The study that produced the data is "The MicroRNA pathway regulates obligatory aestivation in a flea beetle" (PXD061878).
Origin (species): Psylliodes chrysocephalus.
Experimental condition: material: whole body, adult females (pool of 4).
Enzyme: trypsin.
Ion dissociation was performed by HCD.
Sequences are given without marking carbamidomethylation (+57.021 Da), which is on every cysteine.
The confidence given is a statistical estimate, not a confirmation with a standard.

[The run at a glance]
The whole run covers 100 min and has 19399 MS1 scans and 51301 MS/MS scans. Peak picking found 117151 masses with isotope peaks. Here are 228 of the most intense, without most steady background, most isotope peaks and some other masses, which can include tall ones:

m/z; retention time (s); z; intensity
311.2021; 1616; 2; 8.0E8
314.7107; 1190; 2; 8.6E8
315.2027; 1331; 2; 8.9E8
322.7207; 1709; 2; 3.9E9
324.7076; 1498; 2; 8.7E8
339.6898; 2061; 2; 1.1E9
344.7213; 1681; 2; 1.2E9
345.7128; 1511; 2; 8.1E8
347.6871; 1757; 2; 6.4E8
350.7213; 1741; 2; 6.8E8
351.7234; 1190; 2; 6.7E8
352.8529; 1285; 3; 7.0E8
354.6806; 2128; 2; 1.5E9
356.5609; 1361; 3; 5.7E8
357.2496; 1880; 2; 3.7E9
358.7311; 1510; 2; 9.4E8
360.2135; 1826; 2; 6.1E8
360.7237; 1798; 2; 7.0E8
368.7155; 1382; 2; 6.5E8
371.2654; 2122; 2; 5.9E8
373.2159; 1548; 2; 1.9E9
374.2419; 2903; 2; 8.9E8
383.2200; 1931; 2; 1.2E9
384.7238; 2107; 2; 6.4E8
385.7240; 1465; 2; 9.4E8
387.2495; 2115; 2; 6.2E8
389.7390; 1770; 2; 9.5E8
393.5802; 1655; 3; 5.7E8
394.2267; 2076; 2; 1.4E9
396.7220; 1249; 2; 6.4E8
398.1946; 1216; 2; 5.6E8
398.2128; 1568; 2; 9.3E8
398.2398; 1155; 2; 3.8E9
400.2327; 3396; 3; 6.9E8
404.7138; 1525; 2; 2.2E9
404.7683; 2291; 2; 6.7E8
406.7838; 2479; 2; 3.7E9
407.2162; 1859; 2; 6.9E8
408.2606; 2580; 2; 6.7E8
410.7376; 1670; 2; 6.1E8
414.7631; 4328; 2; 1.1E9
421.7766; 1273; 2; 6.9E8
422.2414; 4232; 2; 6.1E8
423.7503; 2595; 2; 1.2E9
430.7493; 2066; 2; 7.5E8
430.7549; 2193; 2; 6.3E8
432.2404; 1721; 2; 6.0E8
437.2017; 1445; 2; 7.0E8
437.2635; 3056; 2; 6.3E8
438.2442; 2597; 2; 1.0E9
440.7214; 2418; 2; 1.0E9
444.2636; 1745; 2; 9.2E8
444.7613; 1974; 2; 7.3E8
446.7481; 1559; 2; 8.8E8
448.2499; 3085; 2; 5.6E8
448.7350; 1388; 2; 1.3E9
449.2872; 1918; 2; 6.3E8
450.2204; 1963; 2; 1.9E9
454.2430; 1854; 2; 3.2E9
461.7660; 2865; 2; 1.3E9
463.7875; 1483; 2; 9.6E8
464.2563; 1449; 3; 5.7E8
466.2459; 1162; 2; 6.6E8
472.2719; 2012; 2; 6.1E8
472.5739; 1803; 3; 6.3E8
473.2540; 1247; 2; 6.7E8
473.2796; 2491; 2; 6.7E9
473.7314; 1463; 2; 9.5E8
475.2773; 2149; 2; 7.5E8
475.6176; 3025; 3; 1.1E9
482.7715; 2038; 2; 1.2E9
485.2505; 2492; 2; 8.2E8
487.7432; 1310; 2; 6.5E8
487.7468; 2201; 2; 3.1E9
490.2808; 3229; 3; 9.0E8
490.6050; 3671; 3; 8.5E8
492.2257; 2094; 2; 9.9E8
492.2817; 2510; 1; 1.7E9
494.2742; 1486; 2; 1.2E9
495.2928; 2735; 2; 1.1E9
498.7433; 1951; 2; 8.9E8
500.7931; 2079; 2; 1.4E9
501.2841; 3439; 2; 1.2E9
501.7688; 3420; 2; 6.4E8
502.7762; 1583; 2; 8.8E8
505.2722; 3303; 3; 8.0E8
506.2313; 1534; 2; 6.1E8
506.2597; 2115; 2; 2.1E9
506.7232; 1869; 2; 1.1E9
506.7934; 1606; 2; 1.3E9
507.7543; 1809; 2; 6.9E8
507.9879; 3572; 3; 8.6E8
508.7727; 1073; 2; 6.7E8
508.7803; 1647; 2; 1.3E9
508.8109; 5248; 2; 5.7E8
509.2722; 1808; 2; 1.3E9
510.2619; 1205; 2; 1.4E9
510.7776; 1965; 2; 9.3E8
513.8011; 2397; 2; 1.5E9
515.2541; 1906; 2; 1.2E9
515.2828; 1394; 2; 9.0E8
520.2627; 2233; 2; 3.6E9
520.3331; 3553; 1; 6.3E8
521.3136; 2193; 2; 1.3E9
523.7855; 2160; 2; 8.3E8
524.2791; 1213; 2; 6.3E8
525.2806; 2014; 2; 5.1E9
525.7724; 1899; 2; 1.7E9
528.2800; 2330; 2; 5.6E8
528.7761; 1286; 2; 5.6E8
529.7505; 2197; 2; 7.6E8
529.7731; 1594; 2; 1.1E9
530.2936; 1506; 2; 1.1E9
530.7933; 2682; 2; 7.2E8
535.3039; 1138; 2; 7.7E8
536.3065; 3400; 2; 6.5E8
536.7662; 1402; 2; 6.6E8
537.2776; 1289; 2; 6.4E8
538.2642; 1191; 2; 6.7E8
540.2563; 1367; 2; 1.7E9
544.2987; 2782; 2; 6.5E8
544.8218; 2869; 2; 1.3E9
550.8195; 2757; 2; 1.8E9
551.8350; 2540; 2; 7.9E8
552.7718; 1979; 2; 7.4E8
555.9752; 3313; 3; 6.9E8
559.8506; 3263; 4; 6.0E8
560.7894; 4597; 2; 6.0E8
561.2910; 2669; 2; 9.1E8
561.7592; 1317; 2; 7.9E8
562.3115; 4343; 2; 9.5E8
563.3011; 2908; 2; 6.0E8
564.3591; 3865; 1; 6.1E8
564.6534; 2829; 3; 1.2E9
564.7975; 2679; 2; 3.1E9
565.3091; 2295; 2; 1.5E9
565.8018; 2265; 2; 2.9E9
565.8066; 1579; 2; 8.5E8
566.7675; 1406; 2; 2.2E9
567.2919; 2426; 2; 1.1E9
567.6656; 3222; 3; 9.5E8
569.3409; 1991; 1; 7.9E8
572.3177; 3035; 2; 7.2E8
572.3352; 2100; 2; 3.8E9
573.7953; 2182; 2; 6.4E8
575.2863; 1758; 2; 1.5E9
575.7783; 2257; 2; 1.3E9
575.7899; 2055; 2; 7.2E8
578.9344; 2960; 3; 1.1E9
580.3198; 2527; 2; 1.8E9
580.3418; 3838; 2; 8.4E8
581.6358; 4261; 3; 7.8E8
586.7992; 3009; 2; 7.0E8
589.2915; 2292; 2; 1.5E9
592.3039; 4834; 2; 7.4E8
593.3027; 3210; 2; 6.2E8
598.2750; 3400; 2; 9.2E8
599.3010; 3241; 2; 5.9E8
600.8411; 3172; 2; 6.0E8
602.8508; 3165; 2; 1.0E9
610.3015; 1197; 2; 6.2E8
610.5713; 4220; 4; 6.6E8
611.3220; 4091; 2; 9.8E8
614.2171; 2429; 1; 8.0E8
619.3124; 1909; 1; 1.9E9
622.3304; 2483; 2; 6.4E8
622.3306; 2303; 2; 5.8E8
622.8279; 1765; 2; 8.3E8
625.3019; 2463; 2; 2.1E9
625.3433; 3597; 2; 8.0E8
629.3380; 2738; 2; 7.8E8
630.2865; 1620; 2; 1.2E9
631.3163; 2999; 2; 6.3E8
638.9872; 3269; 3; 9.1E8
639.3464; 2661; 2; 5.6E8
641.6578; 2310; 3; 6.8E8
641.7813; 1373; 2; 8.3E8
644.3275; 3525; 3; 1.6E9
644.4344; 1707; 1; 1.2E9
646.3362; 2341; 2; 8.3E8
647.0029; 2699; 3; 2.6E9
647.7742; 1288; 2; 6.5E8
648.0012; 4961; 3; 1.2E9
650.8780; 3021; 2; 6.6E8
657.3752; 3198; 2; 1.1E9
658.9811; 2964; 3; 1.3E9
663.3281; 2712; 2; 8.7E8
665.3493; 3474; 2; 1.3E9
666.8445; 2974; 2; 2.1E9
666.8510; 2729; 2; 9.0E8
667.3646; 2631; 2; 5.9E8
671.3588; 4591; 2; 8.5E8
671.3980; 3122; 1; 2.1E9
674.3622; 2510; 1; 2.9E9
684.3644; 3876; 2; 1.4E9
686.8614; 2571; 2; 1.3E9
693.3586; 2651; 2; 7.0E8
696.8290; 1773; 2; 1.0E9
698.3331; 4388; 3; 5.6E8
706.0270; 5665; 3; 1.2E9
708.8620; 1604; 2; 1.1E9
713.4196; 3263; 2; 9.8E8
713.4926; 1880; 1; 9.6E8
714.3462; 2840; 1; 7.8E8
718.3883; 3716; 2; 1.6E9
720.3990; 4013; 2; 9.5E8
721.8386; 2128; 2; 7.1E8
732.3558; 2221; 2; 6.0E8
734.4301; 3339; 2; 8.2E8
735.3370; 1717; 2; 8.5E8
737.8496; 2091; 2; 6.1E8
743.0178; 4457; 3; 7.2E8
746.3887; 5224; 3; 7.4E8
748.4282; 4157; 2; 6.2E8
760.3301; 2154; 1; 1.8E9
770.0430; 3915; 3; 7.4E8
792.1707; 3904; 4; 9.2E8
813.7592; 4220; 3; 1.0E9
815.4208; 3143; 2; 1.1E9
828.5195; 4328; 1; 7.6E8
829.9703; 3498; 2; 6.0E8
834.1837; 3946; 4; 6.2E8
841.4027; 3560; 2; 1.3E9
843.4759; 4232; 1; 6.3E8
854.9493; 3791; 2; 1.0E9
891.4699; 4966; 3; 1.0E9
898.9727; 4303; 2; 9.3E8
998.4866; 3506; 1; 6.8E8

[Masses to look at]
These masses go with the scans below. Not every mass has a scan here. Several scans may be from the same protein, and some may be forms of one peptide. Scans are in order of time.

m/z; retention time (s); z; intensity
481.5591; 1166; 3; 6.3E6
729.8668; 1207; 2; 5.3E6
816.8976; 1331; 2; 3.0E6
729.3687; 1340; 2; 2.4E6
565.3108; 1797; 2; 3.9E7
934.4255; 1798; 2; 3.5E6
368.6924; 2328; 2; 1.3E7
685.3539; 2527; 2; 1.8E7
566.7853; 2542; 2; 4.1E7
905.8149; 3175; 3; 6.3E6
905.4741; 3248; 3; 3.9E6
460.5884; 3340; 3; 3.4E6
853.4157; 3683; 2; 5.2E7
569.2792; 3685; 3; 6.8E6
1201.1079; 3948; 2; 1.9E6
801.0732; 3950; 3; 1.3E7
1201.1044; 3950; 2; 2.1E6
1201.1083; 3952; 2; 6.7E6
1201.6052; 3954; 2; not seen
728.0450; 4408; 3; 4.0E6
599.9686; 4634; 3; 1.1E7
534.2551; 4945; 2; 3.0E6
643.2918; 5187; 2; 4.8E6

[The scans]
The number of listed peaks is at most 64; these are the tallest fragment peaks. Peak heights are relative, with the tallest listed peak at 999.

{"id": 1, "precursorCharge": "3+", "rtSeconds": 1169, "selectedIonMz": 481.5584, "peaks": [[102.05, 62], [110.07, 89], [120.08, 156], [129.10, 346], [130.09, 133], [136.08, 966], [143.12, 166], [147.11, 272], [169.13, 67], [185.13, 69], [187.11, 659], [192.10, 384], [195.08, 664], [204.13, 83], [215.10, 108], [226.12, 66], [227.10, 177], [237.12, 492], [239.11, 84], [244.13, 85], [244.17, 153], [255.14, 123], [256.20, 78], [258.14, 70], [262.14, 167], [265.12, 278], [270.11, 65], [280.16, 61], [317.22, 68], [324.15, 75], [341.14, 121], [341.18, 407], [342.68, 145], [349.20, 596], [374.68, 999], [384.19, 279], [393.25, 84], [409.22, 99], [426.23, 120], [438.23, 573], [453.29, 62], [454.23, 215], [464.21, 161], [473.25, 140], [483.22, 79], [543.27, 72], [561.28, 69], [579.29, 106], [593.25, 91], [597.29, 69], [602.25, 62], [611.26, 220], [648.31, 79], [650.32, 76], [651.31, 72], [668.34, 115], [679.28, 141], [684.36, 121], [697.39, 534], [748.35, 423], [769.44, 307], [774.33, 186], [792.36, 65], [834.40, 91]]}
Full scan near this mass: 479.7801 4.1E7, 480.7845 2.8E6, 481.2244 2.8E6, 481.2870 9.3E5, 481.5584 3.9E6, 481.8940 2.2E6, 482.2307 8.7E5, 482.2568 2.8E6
Labelled peaks:
- imm. Y, 136.08
- y1-H2O, 129.10
- y1, 147.11
- y5, 611.26
- y6, 774.33
- y2, 262.14
- y4-H2O, 464.21
- y1-NH3, 130.09
- b7, 668.34
- b6-H2O, 579.29
- b4, 409.22
- y5-H2O, 593.25
- imm. H, 110.07
- y2-H2O, 244.13
- b2, 239.11
- b7-H2O, 650.32
- internal GIS, 258.14
- b6, 597.29
- imm. E, 102.05
Interpretation: THGISTAYEGYDK picked at isotope +1 - firm, 99%
Protein: Trans-1,2-dihydrobenzene-1,2-diol dehydrogenase (PSYICH_LOCUS4886, A0A9P0CIA7)

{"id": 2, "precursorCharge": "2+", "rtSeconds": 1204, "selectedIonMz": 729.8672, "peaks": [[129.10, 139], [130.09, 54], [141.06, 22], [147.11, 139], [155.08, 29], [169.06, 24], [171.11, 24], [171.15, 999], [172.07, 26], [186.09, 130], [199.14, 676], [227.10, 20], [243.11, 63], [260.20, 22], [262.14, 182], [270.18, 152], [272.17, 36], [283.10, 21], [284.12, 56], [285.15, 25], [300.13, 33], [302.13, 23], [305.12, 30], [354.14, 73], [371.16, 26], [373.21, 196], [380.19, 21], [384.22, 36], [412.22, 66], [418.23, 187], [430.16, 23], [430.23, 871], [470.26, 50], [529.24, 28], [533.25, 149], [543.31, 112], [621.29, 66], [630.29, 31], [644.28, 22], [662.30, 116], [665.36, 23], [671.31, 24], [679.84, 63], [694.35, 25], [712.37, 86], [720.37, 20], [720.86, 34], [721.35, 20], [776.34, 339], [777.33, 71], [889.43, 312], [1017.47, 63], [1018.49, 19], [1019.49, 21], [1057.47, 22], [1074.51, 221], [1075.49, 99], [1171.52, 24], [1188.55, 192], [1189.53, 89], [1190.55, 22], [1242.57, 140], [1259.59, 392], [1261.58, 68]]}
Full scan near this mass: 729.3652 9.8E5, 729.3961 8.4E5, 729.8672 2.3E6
Labelled peaks:
- a2, 171.15
- b2, 199.14
- y12, 1259.59
- y7, 776.34
- y8, 889.43
- y10, 1074.51
- y11, 1188.55
- y4, 418.23
- y2, 262.14
- b3, 270.18
- y5, 533.25
- y12-NH3, 1242.57
- y1, 147.11
- y1-H2O, 129.10
- internal AN, 186.09
- y6, 662.30
- y12-H2O 2+, 621.29
- y9, 1017.47
- y13 2+, 679.84
- internal ANG, 243.11
- y1-NH3, 130.09
- b4, 384.22
- precursor-NH3 2+, 720.86
- internal NGQ, 300.13
- y12 2+, 630.29
- y10-NH3 2+, 529.24
- internal NG, 172.07
- internal ANGQ, 371.16
- internal VAN, 285.15
- internal VA, 171.11
- y13-NH3 2+, 671.31
- y11-NH3, 1171.52
- b7-NH3, 665.36
- y10-NH3, 1057.47
- y6-H2O, 644.28
- precursor-H2O 2+, 720.37
Interpretation: VVANGQLNEDGVDK picked at isotope +1 - firm, 99%
Protein: Trans-1,2-dihydrobenzene-1,2-diol dehydrogenase (PSYICH_LOCUS4886, A0A9P0CIA7)

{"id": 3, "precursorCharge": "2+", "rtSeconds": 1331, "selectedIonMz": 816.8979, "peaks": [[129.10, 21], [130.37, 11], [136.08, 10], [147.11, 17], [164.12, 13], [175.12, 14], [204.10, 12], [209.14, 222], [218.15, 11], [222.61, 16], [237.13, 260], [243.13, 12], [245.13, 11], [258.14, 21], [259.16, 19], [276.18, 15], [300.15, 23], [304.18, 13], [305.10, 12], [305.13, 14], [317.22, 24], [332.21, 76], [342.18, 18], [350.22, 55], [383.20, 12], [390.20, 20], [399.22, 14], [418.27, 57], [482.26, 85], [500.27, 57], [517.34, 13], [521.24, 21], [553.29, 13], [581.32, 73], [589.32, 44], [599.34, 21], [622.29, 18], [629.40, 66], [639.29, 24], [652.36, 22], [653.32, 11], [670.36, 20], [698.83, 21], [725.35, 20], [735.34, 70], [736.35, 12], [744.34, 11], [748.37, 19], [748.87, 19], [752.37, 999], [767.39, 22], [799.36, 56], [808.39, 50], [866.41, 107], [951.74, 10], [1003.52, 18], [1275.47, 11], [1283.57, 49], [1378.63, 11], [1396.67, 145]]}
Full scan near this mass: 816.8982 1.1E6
Labelled peaks:
- b2, 237.13
- a2, 209.14
- y11, 1396.67
- y7, 866.41
- b3-H2O, 332.21
- b12-NH3 2+, 735.34
- b3, 350.22
- precursor-NH3 2+, 808.39
- y10, 1283.57
- b5, 639.29
- b6, 767.39
- y2-H2O, 258.14
- y4, 521.24
- y1-H2O, 129.10
- y11 2+, 698.83
- y3, 390.20
- y12 2+ M+1, 748.87
- y12 2+, 748.37
- y5, 622.29
- y1, 147.11
- y11-H2O, 1378.63
Interpretation: HVLCEKPFTMNEK - firm, 99%
Protein: Trans-1,2-dihydrobenzene-1,2-diol dehydrogenase (PSYICH_LOCUS4886, A0A9P0CIA7)

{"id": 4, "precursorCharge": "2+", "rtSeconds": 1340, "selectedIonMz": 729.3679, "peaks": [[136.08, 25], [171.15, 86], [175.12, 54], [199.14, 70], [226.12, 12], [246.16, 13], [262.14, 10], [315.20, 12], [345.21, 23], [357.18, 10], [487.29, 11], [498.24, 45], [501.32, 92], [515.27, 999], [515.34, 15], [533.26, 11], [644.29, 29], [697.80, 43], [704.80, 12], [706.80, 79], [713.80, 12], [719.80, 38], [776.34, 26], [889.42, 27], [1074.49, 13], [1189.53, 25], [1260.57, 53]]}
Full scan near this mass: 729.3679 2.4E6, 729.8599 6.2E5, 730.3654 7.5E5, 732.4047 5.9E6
Labelled peaks:
- a2, 171.15
- b2, 199.14
- y6-H2O, 644.29
- y8, 889.42
- y7, 776.34
- y10, 1074.49
- y5, 533.26
- y2, 262.14
Interpretation: VVANGQLNEDGVDK - good, 90%
Protein: Trans-1,2-dihydrobenzene-1,2-diol dehydrogenase (PSYICH_LOCUS4886, A0A9P0CIA7)

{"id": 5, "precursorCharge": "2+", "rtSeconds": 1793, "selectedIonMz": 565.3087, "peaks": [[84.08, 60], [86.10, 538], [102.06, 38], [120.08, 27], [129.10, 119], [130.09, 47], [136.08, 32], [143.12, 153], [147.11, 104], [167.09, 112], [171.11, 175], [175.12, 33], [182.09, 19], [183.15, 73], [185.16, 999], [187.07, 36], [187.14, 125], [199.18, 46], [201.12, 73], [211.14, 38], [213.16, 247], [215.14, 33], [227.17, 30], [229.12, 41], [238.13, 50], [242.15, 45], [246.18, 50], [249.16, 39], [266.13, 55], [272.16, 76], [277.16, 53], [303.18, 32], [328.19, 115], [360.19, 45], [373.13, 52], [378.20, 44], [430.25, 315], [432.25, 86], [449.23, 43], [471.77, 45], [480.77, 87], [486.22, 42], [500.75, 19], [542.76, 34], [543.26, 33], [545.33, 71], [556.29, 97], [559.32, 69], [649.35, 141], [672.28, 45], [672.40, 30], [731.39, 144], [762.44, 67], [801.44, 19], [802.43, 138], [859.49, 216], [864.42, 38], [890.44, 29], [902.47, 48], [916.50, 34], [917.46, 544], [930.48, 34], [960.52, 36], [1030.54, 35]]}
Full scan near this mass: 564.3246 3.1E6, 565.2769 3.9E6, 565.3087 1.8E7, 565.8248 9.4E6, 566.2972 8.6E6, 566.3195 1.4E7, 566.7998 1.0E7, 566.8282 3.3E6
Labelled peaks:
- a2, 185.16
- y9, 917.46
- imm. L/I, 86.10
- b2, 213.16
- internal IG, 171.11
- internal IG-CO, 143.12
- y7, 731.39
- y8, 802.43
- y1-H2O, 129.10
- b3, 328.19
- y1, 147.11
- y4, 432.25
- internal ID-CO, 201.12
- y5, 545.33
- imm. K-NH3, 84.08
- internal DAGE, 373.13
- y2, 246.18
- y1-NH3, 130.09
- internal ID, 229.12
- imm. E, 102.06
- internal DA, 187.07
- y10, 1030.54
Interpretation: VIDAGEIGEVK - firm, 99%
Protein: Trans-1,2-dihydrobenzene-1,2-diol dehydrogenase (PSYICH_LOCUS4886, A0A9P0CIA7)

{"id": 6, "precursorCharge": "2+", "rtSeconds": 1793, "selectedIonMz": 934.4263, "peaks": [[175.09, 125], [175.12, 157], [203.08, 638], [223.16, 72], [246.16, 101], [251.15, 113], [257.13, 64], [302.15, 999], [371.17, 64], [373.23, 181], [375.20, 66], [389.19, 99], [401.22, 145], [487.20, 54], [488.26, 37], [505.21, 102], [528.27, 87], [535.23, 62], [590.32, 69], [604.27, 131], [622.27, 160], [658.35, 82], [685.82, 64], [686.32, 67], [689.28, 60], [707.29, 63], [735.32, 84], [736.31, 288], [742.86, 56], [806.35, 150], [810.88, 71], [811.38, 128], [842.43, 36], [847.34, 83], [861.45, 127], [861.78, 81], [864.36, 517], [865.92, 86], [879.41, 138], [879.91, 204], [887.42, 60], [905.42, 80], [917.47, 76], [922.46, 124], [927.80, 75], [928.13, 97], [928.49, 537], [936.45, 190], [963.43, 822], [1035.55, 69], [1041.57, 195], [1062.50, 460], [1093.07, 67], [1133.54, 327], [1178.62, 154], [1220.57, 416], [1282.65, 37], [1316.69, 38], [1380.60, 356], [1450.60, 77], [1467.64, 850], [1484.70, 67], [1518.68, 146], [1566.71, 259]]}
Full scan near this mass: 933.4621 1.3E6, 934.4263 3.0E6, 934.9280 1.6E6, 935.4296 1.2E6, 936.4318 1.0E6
Labelled peaks:
- b3, 302.15
- y13, 1467.64
- y8, 963.43
- b2, 203.08
- y7, 864.36
- y9, 1062.50
- y11, 1220.57
- y12, 1380.60
- y10, 1133.54
- y6, 736.31
- y14, 1566.71
- a4, 373.23
- y5, 622.27
- y1, 175.12
- b8, 806.35
- b4, 401.22
- a2, 175.09
- y2, 246.16
- b7, 735.32
- y7-NH3, 847.34
- b9, 905.42
- y13-NH3, 1450.60
- y3, 375.20
- y4, 535.23
- b5, 488.26
Interpretation: MAVVSCSAVVQNSCEAR - firm, 99%
Protein: Trans-1,2-dihydrobenzene-1,2-diol dehydrogenase (PSYICH_LOCUS4886, A0A9P0CIA7)

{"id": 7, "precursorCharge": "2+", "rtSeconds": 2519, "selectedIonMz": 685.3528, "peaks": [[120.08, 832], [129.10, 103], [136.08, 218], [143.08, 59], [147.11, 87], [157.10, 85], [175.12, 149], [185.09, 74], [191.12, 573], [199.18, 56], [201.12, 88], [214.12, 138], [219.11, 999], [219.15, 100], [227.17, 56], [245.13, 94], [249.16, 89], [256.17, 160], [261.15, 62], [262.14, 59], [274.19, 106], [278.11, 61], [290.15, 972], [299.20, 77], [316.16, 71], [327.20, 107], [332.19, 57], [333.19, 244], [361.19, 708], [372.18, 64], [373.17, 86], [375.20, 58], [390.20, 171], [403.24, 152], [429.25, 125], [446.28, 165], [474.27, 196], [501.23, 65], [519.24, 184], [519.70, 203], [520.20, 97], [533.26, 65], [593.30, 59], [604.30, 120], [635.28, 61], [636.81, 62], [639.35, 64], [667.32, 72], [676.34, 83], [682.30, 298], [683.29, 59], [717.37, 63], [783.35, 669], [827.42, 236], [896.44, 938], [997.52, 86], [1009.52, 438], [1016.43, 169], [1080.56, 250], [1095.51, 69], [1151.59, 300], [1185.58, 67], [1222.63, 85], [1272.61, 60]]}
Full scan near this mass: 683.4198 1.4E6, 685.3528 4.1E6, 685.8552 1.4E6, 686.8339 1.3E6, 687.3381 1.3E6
Labelled peaks:
- b2, 219.11
- b3, 290.15
- y7, 896.44
- imm. F, 120.08
- b4, 361.19
- y6, 783.35
- a2, 191.12
- y8, 1009.52
- y10, 1151.59
- y5, 682.30
- y9, 1080.56
- a4, 333.19
- imm. Y, 136.08
- b5, 474.27
- y4, 519.24
- y3, 390.20
- internal AAI, 256.17
- internal AAA, 214.12
- internal AAAI, 327.20
- y1-H2O, 129.10
- y1, 147.11
- y3-NH3, 373.17
- y11, 1222.63
- y4-H2O, 501.23
- internal AA, 143.08
- y2, 262.14
- internal II-CO, 199.18
- internal II, 227.17
Interpretation: FAAAIITYEQDK - firm, 99%
Protein: Trans-1,2-dihydrobenzene-1,2-diol dehydrogenase (PSYICH_LOCUS4886, A0A9P0CIA7)

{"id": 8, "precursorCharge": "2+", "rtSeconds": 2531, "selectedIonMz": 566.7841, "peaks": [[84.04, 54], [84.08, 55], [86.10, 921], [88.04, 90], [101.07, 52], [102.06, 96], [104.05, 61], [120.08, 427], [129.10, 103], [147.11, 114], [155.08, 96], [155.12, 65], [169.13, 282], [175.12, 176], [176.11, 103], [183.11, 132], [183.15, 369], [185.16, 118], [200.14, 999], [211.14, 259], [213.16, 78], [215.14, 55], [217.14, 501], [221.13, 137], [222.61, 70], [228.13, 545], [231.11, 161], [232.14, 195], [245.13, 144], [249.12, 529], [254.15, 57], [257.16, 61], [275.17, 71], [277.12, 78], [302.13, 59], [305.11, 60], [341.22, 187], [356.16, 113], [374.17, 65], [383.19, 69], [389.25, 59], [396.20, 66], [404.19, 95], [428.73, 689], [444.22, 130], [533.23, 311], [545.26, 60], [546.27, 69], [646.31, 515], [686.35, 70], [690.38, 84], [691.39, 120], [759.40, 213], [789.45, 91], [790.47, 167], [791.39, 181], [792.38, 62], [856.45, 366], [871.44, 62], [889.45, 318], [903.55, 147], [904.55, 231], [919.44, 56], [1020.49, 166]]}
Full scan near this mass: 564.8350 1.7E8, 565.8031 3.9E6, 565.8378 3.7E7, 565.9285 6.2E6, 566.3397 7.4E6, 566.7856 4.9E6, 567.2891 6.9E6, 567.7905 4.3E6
Labelled peaks:
- imm. L/I, 86.10
- y7 2+, 428.73
- a2, 249.12
- y5, 646.31
- imm. F, 120.08
- y7, 856.45
- y4, 533.23
- y6, 759.40
- y1, 175.12
- b3-H2O, 356.16
- a1, 102.06
- y3, 404.19
- imm. D, 88.04
- b2, 277.12
- b3, 374.17
- imm. E-H2O, 84.04
Interpretation: EFPLIENDR - firm, 99%
Protein: Trans-1,2-dihydrobenzene-1,2-diol dehydrogenase (PSYICH_LOCUS4886, A0A9P0CIA7)

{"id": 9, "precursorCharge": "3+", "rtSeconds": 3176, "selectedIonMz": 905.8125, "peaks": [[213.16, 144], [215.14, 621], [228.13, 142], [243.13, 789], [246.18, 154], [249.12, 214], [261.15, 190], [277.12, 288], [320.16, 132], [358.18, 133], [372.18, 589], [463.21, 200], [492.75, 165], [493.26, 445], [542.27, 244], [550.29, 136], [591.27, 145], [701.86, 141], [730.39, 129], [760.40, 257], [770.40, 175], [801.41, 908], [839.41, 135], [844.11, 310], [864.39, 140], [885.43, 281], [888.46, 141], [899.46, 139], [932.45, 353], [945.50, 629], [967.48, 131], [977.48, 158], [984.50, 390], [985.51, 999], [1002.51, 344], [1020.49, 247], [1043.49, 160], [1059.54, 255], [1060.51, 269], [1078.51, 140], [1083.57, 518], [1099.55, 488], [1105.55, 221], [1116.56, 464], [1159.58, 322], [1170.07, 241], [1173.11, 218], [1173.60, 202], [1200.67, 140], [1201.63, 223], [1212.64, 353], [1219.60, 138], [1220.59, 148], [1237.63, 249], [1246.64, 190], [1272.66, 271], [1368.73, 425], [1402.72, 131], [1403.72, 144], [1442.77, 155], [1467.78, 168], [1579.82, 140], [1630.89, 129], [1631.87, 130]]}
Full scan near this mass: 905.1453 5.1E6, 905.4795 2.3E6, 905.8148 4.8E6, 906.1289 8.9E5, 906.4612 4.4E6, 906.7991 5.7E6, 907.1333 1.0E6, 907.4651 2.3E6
Labelled peaks:
- y8, 985.51
- b10, 1083.57
- y9, 1099.55
- y8 2+, 493.26
- y12, 1368.73
- b9, 984.50
- y10, 1212.64
- b8, 885.43
- y6, 760.40
- b11, 1246.64
- b7, 770.40
- y13, 1467.78
- b9 2+, 492.75
- y2, 246.18
- b13 M+1, 1403.72
- y7, 888.46
- b13 2+, 701.86
- precursor-NH3 3+, 899.46
- y9 2+, 550.29
- internal YVG, 320.16
- b13, 1402.72
- b9-NH3, 967.48
Interpretation: LAKDENVDVVYVGVLNPQHYDVVK picked at isotope +2 - firm, 99%
Protein: Trans-1,2-dihydrobenzene-1,2-diol dehydrogenase (PSYICH_LOCUS4886, A0A9P0CIA7)

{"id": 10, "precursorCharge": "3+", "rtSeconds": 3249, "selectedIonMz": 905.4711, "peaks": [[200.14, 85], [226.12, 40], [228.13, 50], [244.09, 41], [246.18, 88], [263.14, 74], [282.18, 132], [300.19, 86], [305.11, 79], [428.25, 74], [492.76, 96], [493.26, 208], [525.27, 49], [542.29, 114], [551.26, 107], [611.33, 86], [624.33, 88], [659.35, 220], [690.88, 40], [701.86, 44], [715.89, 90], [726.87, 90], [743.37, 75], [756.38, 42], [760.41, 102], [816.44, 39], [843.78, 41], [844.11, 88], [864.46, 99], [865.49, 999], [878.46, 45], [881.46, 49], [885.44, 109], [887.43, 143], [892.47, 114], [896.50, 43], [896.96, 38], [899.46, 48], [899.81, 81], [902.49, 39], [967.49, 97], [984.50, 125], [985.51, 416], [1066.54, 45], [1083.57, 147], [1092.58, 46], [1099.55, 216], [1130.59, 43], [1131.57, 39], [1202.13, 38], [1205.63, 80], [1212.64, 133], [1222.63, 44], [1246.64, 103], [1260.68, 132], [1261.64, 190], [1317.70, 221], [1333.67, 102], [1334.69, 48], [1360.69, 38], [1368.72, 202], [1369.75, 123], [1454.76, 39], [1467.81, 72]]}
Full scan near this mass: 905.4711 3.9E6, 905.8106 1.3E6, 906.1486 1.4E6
Labelled peaks:
- y8, 985.51
- y9, 1099.55
- y8 2+, 493.26
- y12, 1368.72
- b10, 1083.57
- y10, 1212.64
- b9, 984.50
- b10 2+, 542.29
- b8, 885.44
- b11, 1246.64
- y6, 760.41
- b9-NH3, 967.49
- b9 2+, 492.76
- y2, 246.18
- y22 3+ M+1, 844.11
- y6-NH3, 743.37
- b4, 428.25
- y13, 1467.81
- precursor-NH3 3+, 899.46
- b10-NH3, 1066.54
- b13 2+, 701.86
- y22 3+, 843.78
Interpretation: LAKDENVDVVYVGVLNPQHYDVVK picked at isotope +1 - good, 90%
Protein: Trans-1,2-dihydrobenzene-1,2-diol dehydrogenase (PSYICH_LOCUS4886, A0A9P0CIA7)

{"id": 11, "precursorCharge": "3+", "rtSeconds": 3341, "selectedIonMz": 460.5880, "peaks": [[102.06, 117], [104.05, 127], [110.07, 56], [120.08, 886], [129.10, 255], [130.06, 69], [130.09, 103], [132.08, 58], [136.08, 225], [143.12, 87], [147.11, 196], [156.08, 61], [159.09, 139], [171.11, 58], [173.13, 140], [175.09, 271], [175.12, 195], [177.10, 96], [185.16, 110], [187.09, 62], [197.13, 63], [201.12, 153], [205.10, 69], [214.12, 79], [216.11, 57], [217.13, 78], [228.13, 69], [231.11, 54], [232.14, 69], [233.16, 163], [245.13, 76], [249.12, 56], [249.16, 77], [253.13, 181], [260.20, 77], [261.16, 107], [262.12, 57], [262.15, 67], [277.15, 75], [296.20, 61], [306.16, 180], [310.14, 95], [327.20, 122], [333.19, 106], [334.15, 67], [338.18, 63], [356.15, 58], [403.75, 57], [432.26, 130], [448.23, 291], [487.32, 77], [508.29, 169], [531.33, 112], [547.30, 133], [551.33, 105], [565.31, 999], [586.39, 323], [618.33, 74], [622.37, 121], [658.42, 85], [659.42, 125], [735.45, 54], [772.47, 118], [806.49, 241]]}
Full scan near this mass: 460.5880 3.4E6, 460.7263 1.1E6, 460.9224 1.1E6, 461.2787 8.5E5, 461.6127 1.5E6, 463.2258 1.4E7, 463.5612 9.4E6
Labelled peaks:
- imm. F, 120.08
- y3, 448.23
- y1, 175.12
- imm. W, 159.09
- y4, 547.30
- imm. M, 104.05
- imm. E, 102.06
- y5, 618.33
- y2, 262.15
- y3-NH3 2+, 216.11
Interpretation: KLFLMEAVWSR - firm, 99%
Protein: Trans-1,2-dihydrobenzene-1,2-diol dehydrogenase (PSYICH_LOCUS4886, A0A9P0CIA7)

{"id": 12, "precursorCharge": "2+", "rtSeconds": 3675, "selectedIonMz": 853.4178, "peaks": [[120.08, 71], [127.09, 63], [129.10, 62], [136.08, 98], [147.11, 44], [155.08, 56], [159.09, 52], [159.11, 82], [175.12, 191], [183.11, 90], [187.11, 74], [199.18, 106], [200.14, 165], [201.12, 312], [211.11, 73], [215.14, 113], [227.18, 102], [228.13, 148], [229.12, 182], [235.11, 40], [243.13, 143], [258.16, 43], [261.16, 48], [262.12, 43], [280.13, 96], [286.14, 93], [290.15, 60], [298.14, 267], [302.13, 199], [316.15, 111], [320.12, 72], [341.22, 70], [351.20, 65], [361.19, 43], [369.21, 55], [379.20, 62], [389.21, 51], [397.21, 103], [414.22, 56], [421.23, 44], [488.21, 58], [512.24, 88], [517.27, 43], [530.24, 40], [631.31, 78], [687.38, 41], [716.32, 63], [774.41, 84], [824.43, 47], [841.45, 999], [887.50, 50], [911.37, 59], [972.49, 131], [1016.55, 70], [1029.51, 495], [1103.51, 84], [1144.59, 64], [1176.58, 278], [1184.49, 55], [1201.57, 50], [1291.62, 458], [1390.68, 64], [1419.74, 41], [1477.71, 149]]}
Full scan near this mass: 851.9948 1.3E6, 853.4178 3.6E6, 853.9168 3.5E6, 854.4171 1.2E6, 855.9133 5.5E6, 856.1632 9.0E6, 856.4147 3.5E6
Labelled peaks:
- y7, 841.45
- y9, 1029.51
- y11, 1291.62
- a2, 201.12
- y10, 1176.58
- b3-H2O, 298.14
- internal SVD, 302.13
- y1, 175.12
- b2, 229.12
- internal LN-CO, 200.14
- y13, 1477.71
- internal LN, 228.13
- y8, 972.49
- b3, 316.15
- b4-H2O, 397.21
- b5-H2O, 512.24
- internal VS-CO, 159.11
- y5, 631.31
- internal VS, 187.11
- b2-H2O, 211.11
- internal DFG, 320.12
- imm. F, 120.08
- y12, 1390.68
- b7-H2O, 716.32
- y2, 290.15
- y3, 389.21
- y7-NH3, 824.43
- y7 2+, 421.23
- y4, 517.27
Interpretation: EVSVDFGMPLNQVDR - firm, 99%
Protein: Trans-1,2-dihydrobenzene-1,2-diol dehydrogenase (PSYICH_LOCUS4886, A0A9P0CIA7)

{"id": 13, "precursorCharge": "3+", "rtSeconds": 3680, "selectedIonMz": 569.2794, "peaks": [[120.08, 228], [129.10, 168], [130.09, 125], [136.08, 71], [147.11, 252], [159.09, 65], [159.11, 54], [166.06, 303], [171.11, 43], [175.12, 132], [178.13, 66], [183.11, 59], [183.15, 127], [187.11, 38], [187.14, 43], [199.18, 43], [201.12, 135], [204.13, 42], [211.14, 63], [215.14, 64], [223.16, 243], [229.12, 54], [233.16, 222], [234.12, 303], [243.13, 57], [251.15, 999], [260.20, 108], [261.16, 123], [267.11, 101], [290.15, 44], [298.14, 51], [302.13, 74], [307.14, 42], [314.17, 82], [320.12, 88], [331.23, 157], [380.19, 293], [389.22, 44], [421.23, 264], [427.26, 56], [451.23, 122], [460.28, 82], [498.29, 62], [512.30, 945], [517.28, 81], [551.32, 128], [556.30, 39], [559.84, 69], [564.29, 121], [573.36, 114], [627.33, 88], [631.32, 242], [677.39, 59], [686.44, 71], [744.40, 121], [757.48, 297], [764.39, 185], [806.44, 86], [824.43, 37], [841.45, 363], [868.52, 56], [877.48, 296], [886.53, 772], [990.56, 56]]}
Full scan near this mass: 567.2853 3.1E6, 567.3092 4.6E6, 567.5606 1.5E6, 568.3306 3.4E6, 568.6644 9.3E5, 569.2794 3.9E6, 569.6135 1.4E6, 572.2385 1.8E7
The same neutral mass as scan 12, in a different charge state and at about the same time. The peaks in common include that scan's b2, y1, y2, y3, y4, y5, y7 and y7 2+.
Labelled peaks:
- y7, 841.45
- y7 2+, 421.23
- y5, 631.32
- imm. F, 120.08
- a2, 201.12
- y1, 175.12
- y6, 744.40
- y4, 517.28
- b2, 229.12
- b3-H2O, 298.14
- y2, 290.15
- y3, 389.22
- y7-NH3, 824.43
Interpretation: EVSVDFGMPLNQVDR - firm, 99%
Protein: Trans-1,2-dihydrobenzene-1,2-diol dehydrogenase (PSYICH_LOCUS4886, A0A9P0CIA7)

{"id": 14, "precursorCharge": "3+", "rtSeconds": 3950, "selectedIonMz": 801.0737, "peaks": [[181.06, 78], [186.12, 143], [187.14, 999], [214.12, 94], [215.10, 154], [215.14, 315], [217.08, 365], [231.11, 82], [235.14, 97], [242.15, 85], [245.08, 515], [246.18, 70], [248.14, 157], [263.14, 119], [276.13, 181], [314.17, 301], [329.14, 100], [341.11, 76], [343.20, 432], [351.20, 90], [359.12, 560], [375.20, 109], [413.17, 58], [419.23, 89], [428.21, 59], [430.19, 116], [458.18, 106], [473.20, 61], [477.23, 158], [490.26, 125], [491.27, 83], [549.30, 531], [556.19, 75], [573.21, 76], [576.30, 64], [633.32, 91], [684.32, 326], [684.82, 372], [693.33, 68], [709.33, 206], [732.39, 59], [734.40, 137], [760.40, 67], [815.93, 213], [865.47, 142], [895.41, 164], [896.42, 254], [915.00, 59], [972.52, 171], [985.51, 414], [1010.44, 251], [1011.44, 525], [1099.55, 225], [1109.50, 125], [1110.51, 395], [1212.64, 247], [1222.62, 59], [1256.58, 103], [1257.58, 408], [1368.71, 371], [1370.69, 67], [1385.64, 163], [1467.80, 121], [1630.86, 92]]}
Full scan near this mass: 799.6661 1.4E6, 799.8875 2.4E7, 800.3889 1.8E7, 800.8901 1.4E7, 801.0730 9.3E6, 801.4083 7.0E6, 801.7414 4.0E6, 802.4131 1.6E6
Labelled peaks:
- b3, 359.12
- b2, 245.08
- y8, 985.51
- a2, 217.08
- internal VDV, 314.17
- y10, 1212.64
- y9, 1099.55
- y14 2+, 815.93
- y17 2+, 972.52
- internal DVVY, 477.23
- y15 2+, 865.47
- y13 2+, 734.40
- y13, 1467.80
- a4, 430.19
- b4, 458.18
- internal NVD, 329.14
- y14, 1630.86
- internal VYVG, 419.23
- b3-H2O, 341.11
- b5, 573.21
- b5-NH3, 556.19
- y2, 246.18
- y6, 760.40
- internal NVDV, 428.21
- y16 2+, 915.00
Interpretation: DENVDVVYVGVLNPQHYDVVK - firm, 99%
Protein: Trans-1,2-dihydrobenzene-1,2-diol dehydrogenase (PSYICH_LOCUS4886, A0A9P0CIA7)
Apparently also in the isolation window: TIQFVDWCPTGFK (2+, m/z 799.89): b2 215.14, b3 343.20, y3 351.20, b4 490.26, y5 549.30, y6 709.33, y7 895.41, y8 1010.44, y9 1109.50, y10 1256.58

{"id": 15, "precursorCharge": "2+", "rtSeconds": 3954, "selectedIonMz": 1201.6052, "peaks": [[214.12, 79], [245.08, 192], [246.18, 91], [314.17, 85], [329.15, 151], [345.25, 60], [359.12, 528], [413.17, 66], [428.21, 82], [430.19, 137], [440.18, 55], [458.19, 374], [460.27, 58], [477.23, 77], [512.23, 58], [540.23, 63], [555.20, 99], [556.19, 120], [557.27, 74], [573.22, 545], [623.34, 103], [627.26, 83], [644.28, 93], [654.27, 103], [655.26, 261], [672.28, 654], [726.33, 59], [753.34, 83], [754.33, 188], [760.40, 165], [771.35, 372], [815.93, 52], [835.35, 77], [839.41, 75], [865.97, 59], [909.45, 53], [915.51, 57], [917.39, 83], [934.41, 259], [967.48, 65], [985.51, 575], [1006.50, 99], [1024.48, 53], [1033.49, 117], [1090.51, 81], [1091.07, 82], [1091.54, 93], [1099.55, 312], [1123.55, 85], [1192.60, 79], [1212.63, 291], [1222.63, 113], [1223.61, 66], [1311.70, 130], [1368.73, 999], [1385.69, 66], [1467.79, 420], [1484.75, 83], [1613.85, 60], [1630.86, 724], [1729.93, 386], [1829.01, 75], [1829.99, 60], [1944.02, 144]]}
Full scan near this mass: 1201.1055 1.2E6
Labelled peaks:
- y12, 1368.73
- y14, 1630.86
- b6, 672.28
- y8, 985.51
- b5, 573.22
- b3, 359.12
- y13, 1467.79
- y15, 1729.93
- b4, 458.19
- b7, 771.35
- y9, 1099.55
- y10, 1212.63
- b6-NH3, 655.26
- b8, 934.41
- b2, 245.08
- b7-NH3, 754.33
- y6, 760.40
- internal NVD, 329.15
- y17, 1944.02
- a4, 430.19
- y11, 1311.70
- b5-NH3, 556.19
- b9, 1033.49
- y5, 623.34
- b6-H2O, 654.27
- b5-H2O, 555.20
- a6, 644.28
- y2, 246.18
- internal VDV, 314.17
- b7-H2O, 753.34
- b8-NH3, 917.39
- internal NVDV, 428.21
- b10, 1090.51
- internal NV, 214.12
- precursor-NH3 2+, 1192.60
- internal DVVY, 477.23
- y16, 1829.01
- y3, 345.25
- y14-NH3, 1613.85
- y4, 460.27
- b4-H2O, 440.18
- y14 2+, 815.93
Interpretation: DENVDVVYVGVLNPQHYDVVK picked at isotope +1 - firm, 99%
Protein: Trans-1,2-dihydrobenzene-1,2-diol dehydrogenase (PSYICH_LOCUS4886, A0A9P0CIA7)

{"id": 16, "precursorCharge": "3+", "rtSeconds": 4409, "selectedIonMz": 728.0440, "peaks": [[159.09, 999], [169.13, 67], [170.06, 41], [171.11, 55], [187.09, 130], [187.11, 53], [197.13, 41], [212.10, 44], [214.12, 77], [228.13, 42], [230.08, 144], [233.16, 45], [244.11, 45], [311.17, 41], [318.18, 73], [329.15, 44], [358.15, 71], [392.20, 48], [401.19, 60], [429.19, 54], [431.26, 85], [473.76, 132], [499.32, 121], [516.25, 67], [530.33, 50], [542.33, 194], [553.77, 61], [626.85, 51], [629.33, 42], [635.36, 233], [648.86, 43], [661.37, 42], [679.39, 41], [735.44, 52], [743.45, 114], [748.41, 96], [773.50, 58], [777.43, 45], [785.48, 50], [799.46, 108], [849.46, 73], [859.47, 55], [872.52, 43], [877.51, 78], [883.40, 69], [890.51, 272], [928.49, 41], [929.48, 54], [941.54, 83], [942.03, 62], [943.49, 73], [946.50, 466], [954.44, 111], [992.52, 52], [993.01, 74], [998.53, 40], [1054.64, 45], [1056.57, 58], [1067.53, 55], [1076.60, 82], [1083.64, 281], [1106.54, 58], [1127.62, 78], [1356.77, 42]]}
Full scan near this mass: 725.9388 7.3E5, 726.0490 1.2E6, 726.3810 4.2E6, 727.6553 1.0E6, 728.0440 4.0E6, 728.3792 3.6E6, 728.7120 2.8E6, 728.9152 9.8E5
Labelled peaks:
- imm. W, 159.09
- y9, 946.50
- b8, 890.51
- y9 2+, 473.76
- b5, 499.32
- b7, 743.45
- y7, 748.41
- y4, 431.26
- b9, 1076.60
- y3, 318.18
- y8, 849.46
- internal PTSMV, 516.25
- y10 2+, 553.77
- y10, 1106.54
- y9-NH3, 929.48
- y2-NH3, 187.11
- y5, 530.33
- internal PFF, 392.20
- y6, 661.37
- internal IN, 228.13
- y9-H2O, 928.49
Interpretation: GSIKIPFFWCPTSMVINGK - firm, 99%
Protein: Trans-1,2-dihydrobenzene-1,2-diol dehydrogenase (PSYICH_LOCUS4886, A0A9P0CIA7)

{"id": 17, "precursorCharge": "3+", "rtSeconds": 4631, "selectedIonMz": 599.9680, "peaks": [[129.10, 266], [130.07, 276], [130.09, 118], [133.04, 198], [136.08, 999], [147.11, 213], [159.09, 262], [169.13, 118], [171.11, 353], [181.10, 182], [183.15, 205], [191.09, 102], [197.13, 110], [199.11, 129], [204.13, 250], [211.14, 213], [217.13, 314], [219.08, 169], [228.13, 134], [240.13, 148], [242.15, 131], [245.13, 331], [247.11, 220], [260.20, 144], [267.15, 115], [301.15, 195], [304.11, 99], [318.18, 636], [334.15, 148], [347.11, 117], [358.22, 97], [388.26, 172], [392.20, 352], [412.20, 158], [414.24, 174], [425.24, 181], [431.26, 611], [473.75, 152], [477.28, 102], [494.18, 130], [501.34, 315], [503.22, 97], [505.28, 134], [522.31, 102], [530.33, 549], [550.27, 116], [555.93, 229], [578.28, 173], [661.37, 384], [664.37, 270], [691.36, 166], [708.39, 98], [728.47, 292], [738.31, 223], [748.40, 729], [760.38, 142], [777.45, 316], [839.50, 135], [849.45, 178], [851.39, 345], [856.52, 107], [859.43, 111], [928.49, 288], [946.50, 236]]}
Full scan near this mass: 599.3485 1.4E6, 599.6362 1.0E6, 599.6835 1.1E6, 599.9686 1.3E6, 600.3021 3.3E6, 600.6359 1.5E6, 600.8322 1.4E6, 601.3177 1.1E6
Labelled peaks:
- y7, 748.40
- y3, 318.18
- y4, 431.26
- y5, 530.33
- y6, 661.37
- internal PT-CO, 171.11
- internal PFF, 392.20
- b6, 851.39
- internal PF, 245.13
- internal PF-CO, 217.13
- y9-H2O, 928.49
- y1-H2O, 129.10
- imm. W, 159.09
- y2, 204.13
- y9, 946.50
- internal PFFWC, 738.31
- y1, 147.11
- b2, 211.14
- a2, 183.15
- imm. C(cam), 133.04
- y3-NH3, 301.15
- internal PT-H2O, 181.10
- y8, 849.45
- y4-NH3, 414.24
- internal PFFW, 578.28
- internal SM, 219.08
- b5, 691.36
- y9 2+, 473.75
- internal FW, 334.15
- b4, 505.28
- internal IN, 228.13
- internal FWC, 494.18
- internal PT, 199.11
- y1-NH3, 130.09
- a4, 477.28
- internal SM-CO, 191.09
- b3, 358.22
Interpretation: IPFFWCPTSMVINGK picked at isotope +1 - firm, 99%
Protein: Trans-1,2-dihydrobenzene-1,2-diol dehydrogenase (PSYICH_LOCUS4886, A0A9P0CIA7)

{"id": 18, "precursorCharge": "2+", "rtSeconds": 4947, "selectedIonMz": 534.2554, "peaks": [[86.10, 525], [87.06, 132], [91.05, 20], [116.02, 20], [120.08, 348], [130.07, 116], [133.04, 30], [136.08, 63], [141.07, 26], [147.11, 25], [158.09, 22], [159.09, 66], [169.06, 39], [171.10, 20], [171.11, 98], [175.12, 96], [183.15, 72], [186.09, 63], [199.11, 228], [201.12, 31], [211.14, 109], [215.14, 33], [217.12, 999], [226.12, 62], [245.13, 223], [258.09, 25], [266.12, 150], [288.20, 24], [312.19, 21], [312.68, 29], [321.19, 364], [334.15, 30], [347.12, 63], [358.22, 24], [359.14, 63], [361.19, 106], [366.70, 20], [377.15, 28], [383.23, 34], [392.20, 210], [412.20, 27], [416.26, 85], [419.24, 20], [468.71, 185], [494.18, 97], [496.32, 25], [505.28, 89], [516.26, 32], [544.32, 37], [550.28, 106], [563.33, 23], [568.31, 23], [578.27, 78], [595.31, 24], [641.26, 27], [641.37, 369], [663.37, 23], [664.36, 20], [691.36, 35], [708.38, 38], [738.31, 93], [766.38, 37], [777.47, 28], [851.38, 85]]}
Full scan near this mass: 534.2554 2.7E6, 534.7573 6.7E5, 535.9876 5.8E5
Labelled peaks:
- y2, 217.12
- imm. L/I, 86.10
- imm. F, 120.08
- y2-H2O, 199.11
- internal PF, 245.13
- internal PFF, 392.20
- b2, 211.14
- internal FWC, 494.18
- internal PFFWC, 738.31
- b4, 505.28
- b6, 851.38
- internal PFFW, 578.27
- a2, 183.15
- imm. W, 159.09
- internal WC, 347.12
- y3-H2O, 359.14
- b5, 691.36
- internal FW, 334.15
- imm. C(cam), 133.04
- y3, 377.15
- b3, 358.22
- a5, 663.37
Interpretation: IPFFWCPT - good, 95%
Protein: Trans-1,2-dihydrobenzene-1,2-diol dehydrogenase (PSYICH_LOCUS4886, A0A9P0CIA7)

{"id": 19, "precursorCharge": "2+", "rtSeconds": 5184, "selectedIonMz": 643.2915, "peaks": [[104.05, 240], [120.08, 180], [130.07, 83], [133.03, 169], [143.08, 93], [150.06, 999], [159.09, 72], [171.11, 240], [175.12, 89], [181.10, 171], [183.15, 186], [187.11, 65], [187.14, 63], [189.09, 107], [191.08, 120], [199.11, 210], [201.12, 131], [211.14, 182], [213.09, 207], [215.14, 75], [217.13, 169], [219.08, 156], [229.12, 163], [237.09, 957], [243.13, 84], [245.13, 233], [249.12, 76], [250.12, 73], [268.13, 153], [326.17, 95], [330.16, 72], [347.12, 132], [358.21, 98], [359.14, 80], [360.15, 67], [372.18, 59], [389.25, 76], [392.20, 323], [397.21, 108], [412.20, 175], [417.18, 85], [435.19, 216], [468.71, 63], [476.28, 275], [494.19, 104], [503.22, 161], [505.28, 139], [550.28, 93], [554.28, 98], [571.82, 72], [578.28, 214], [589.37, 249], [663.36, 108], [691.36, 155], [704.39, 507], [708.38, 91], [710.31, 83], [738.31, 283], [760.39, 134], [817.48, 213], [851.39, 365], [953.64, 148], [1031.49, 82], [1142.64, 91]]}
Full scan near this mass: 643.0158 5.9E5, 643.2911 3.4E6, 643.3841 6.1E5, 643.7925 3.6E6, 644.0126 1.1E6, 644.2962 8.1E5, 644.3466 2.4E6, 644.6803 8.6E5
Compared with scan 18, the neutral mass is about 218.07 Da heavier. Recurring here: that scan's b2, b3, b4, b5 and b6. Moved by the same mass: scan 18's y2 to 435.19 (y4 here).
Labelled peaks:
- y1, 150.06
- y2, 237.09
- b6, 851.39
- internal PFF, 392.20
- internal PFFWC, 738.31
- imm. M, 104.05
- y4, 435.19
- internal PFFW, 578.28
- a2, 183.15
- b2, 211.14
- imm. F, 120.08
- y2-H2O, 219.08
- b5, 691.36
- b4, 505.28
- a5, 663.36
- internal FWC, 494.19
- b3, 358.21
- y4-H2O, 417.18
- b8-H2O, 1031.49
- internal CPT, 359.14
- imm. W, 159.09
Interpretation: IPFFWCPTSM - firm, 99%
Protein: Trans-1,2-dihydrobenzene-1,2-diol dehydrogenase (PSYICH_LOCUS4886, A0A9P0CIA7)

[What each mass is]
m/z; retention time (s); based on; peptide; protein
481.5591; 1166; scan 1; THGISTAYEGYDK picked at isotope +1; Trans-1,2-dihydrobenzene-1,2-diol dehydrogenase (A0A9P0CIA7)
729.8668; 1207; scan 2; VVANGQLNEDGVDK picked at isotope +1; Trans-1,2-dihydrobenzene-1,2-diol dehydrogenase (A0A9P0CIA7)
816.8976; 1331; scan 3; HVLCEKPFTMNEK; Trans-1,2-dihydrobenzene-1,2-diol dehydrogenase (A0A9P0CIA7)
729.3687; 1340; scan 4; VVANGQLNEDGVDK; Trans-1,2-dihydrobenzene-1,2-diol dehydrogenase (A0A9P0CIA7)
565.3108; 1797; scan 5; VIDAGEIGEVK; Trans-1,2-dihydrobenzene-1,2-diol dehydrogenase (A0A9P0CIA7)
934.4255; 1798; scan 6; MAVVSCSAVVQNSCEAR; Trans-1,2-dihydrobenzene-1,2-diol dehydrogenase (A0A9P0CIA7)
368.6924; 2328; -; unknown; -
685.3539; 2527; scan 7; FAAAIITYEQDK; Trans-1,2-dihydrobenzene-1,2-diol dehydrogenase (A0A9P0CIA7)
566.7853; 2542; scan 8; EFPLIENDR; Trans-1,2-dihydrobenzene-1,2-diol dehydrogenase (A0A9P0CIA7)
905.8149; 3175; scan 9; LAKDENVDVVYVGVLNPQHYDVVK picked at isotope +2; Trans-1,2-dihydrobenzene-1,2-diol dehydrogenase (A0A9P0CIA7)
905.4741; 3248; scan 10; LAKDENVDVVYVGVLNPQHYDVVK picked at isotope +1; Trans-1,2-dihydrobenzene-1,2-diol dehydrogenase (A0A9P0CIA7)
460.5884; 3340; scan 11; KLFLMEAVWSR; Trans-1,2-dihydrobenzene-1,2-diol dehydrogenase (A0A9P0CIA7)
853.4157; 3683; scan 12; EVSVDFGMPLNQVDR; Trans-1,2-dihydrobenzene-1,2-diol dehydrogenase (A0A9P0CIA7)
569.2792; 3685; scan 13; EVSVDFGMPLNQVDR; Trans-1,2-dihydrobenzene-1,2-diol dehydrogenase (A0A9P0CIA7)
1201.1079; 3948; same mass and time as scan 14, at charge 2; DENVDVVYVGVLNPQHYDVVK; Trans-1,2-dihydrobenzene-1,2-diol dehydrogenase (A0A9P0CIA7)
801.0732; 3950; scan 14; DENVDVVYVGVLNPQHYDVVK; Trans-1,2-dihydrobenzene-1,2-diol dehydrogenase (A0A9P0CIA7)
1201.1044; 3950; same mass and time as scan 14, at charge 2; DENVDVVYVGVLNPQHYDVVK; Trans-1,2-dihydrobenzene-1,2-diol dehydrogenase (A0A9P0CIA7)
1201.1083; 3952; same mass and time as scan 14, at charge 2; DENVDVVYVGVLNPQHYDVVK; Trans-1,2-dihydrobenzene-1,2-diol dehydrogenase (A0A9P0CIA7)
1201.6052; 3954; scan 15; DENVDVVYVGVLNPQHYDVVK picked at isotope +1; Trans-1,2-dihydrobenzene-1,2-diol dehydrogenase (A0A9P0CIA7)
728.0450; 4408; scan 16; GSIKIPFFWCPTSMVINGK; Trans-1,2-dihydrobenzene-1,2-diol dehydrogenase (A0A9P0CIA7)
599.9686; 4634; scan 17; IPFFWCPTSMVINGK picked at isotope +1; Trans-1,2-dihydrobenzene-1,2-diol dehydrogenase (A0A9P0CIA7)
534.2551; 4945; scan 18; IPFFWCPT; Trans-1,2-dihydrobenzene-1,2-diol dehydrogenase (A0A9P0CIA7)
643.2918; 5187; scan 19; IPFFWCPTSM; Trans-1,2-dihydrobenzene-1,2-diol dehydrogenase (A0A9P0CIA7)

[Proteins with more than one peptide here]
- Scans 1, 2, 3, 4, 5, 6, 7, 8, 9, 10, 11, 12, 13, 14, 15, 16, 17, 18 and 19: 15 peptides of Trans-1,2-dihydrobenzene-1,2-diol dehydrogenase (PSYICH_LOCUS4886, A0A9P0CIA7). These scans cover residues 48-84, 92-104, 117-127, 138-163, 197-239, 245-263 and 266-274 of its 335 residues.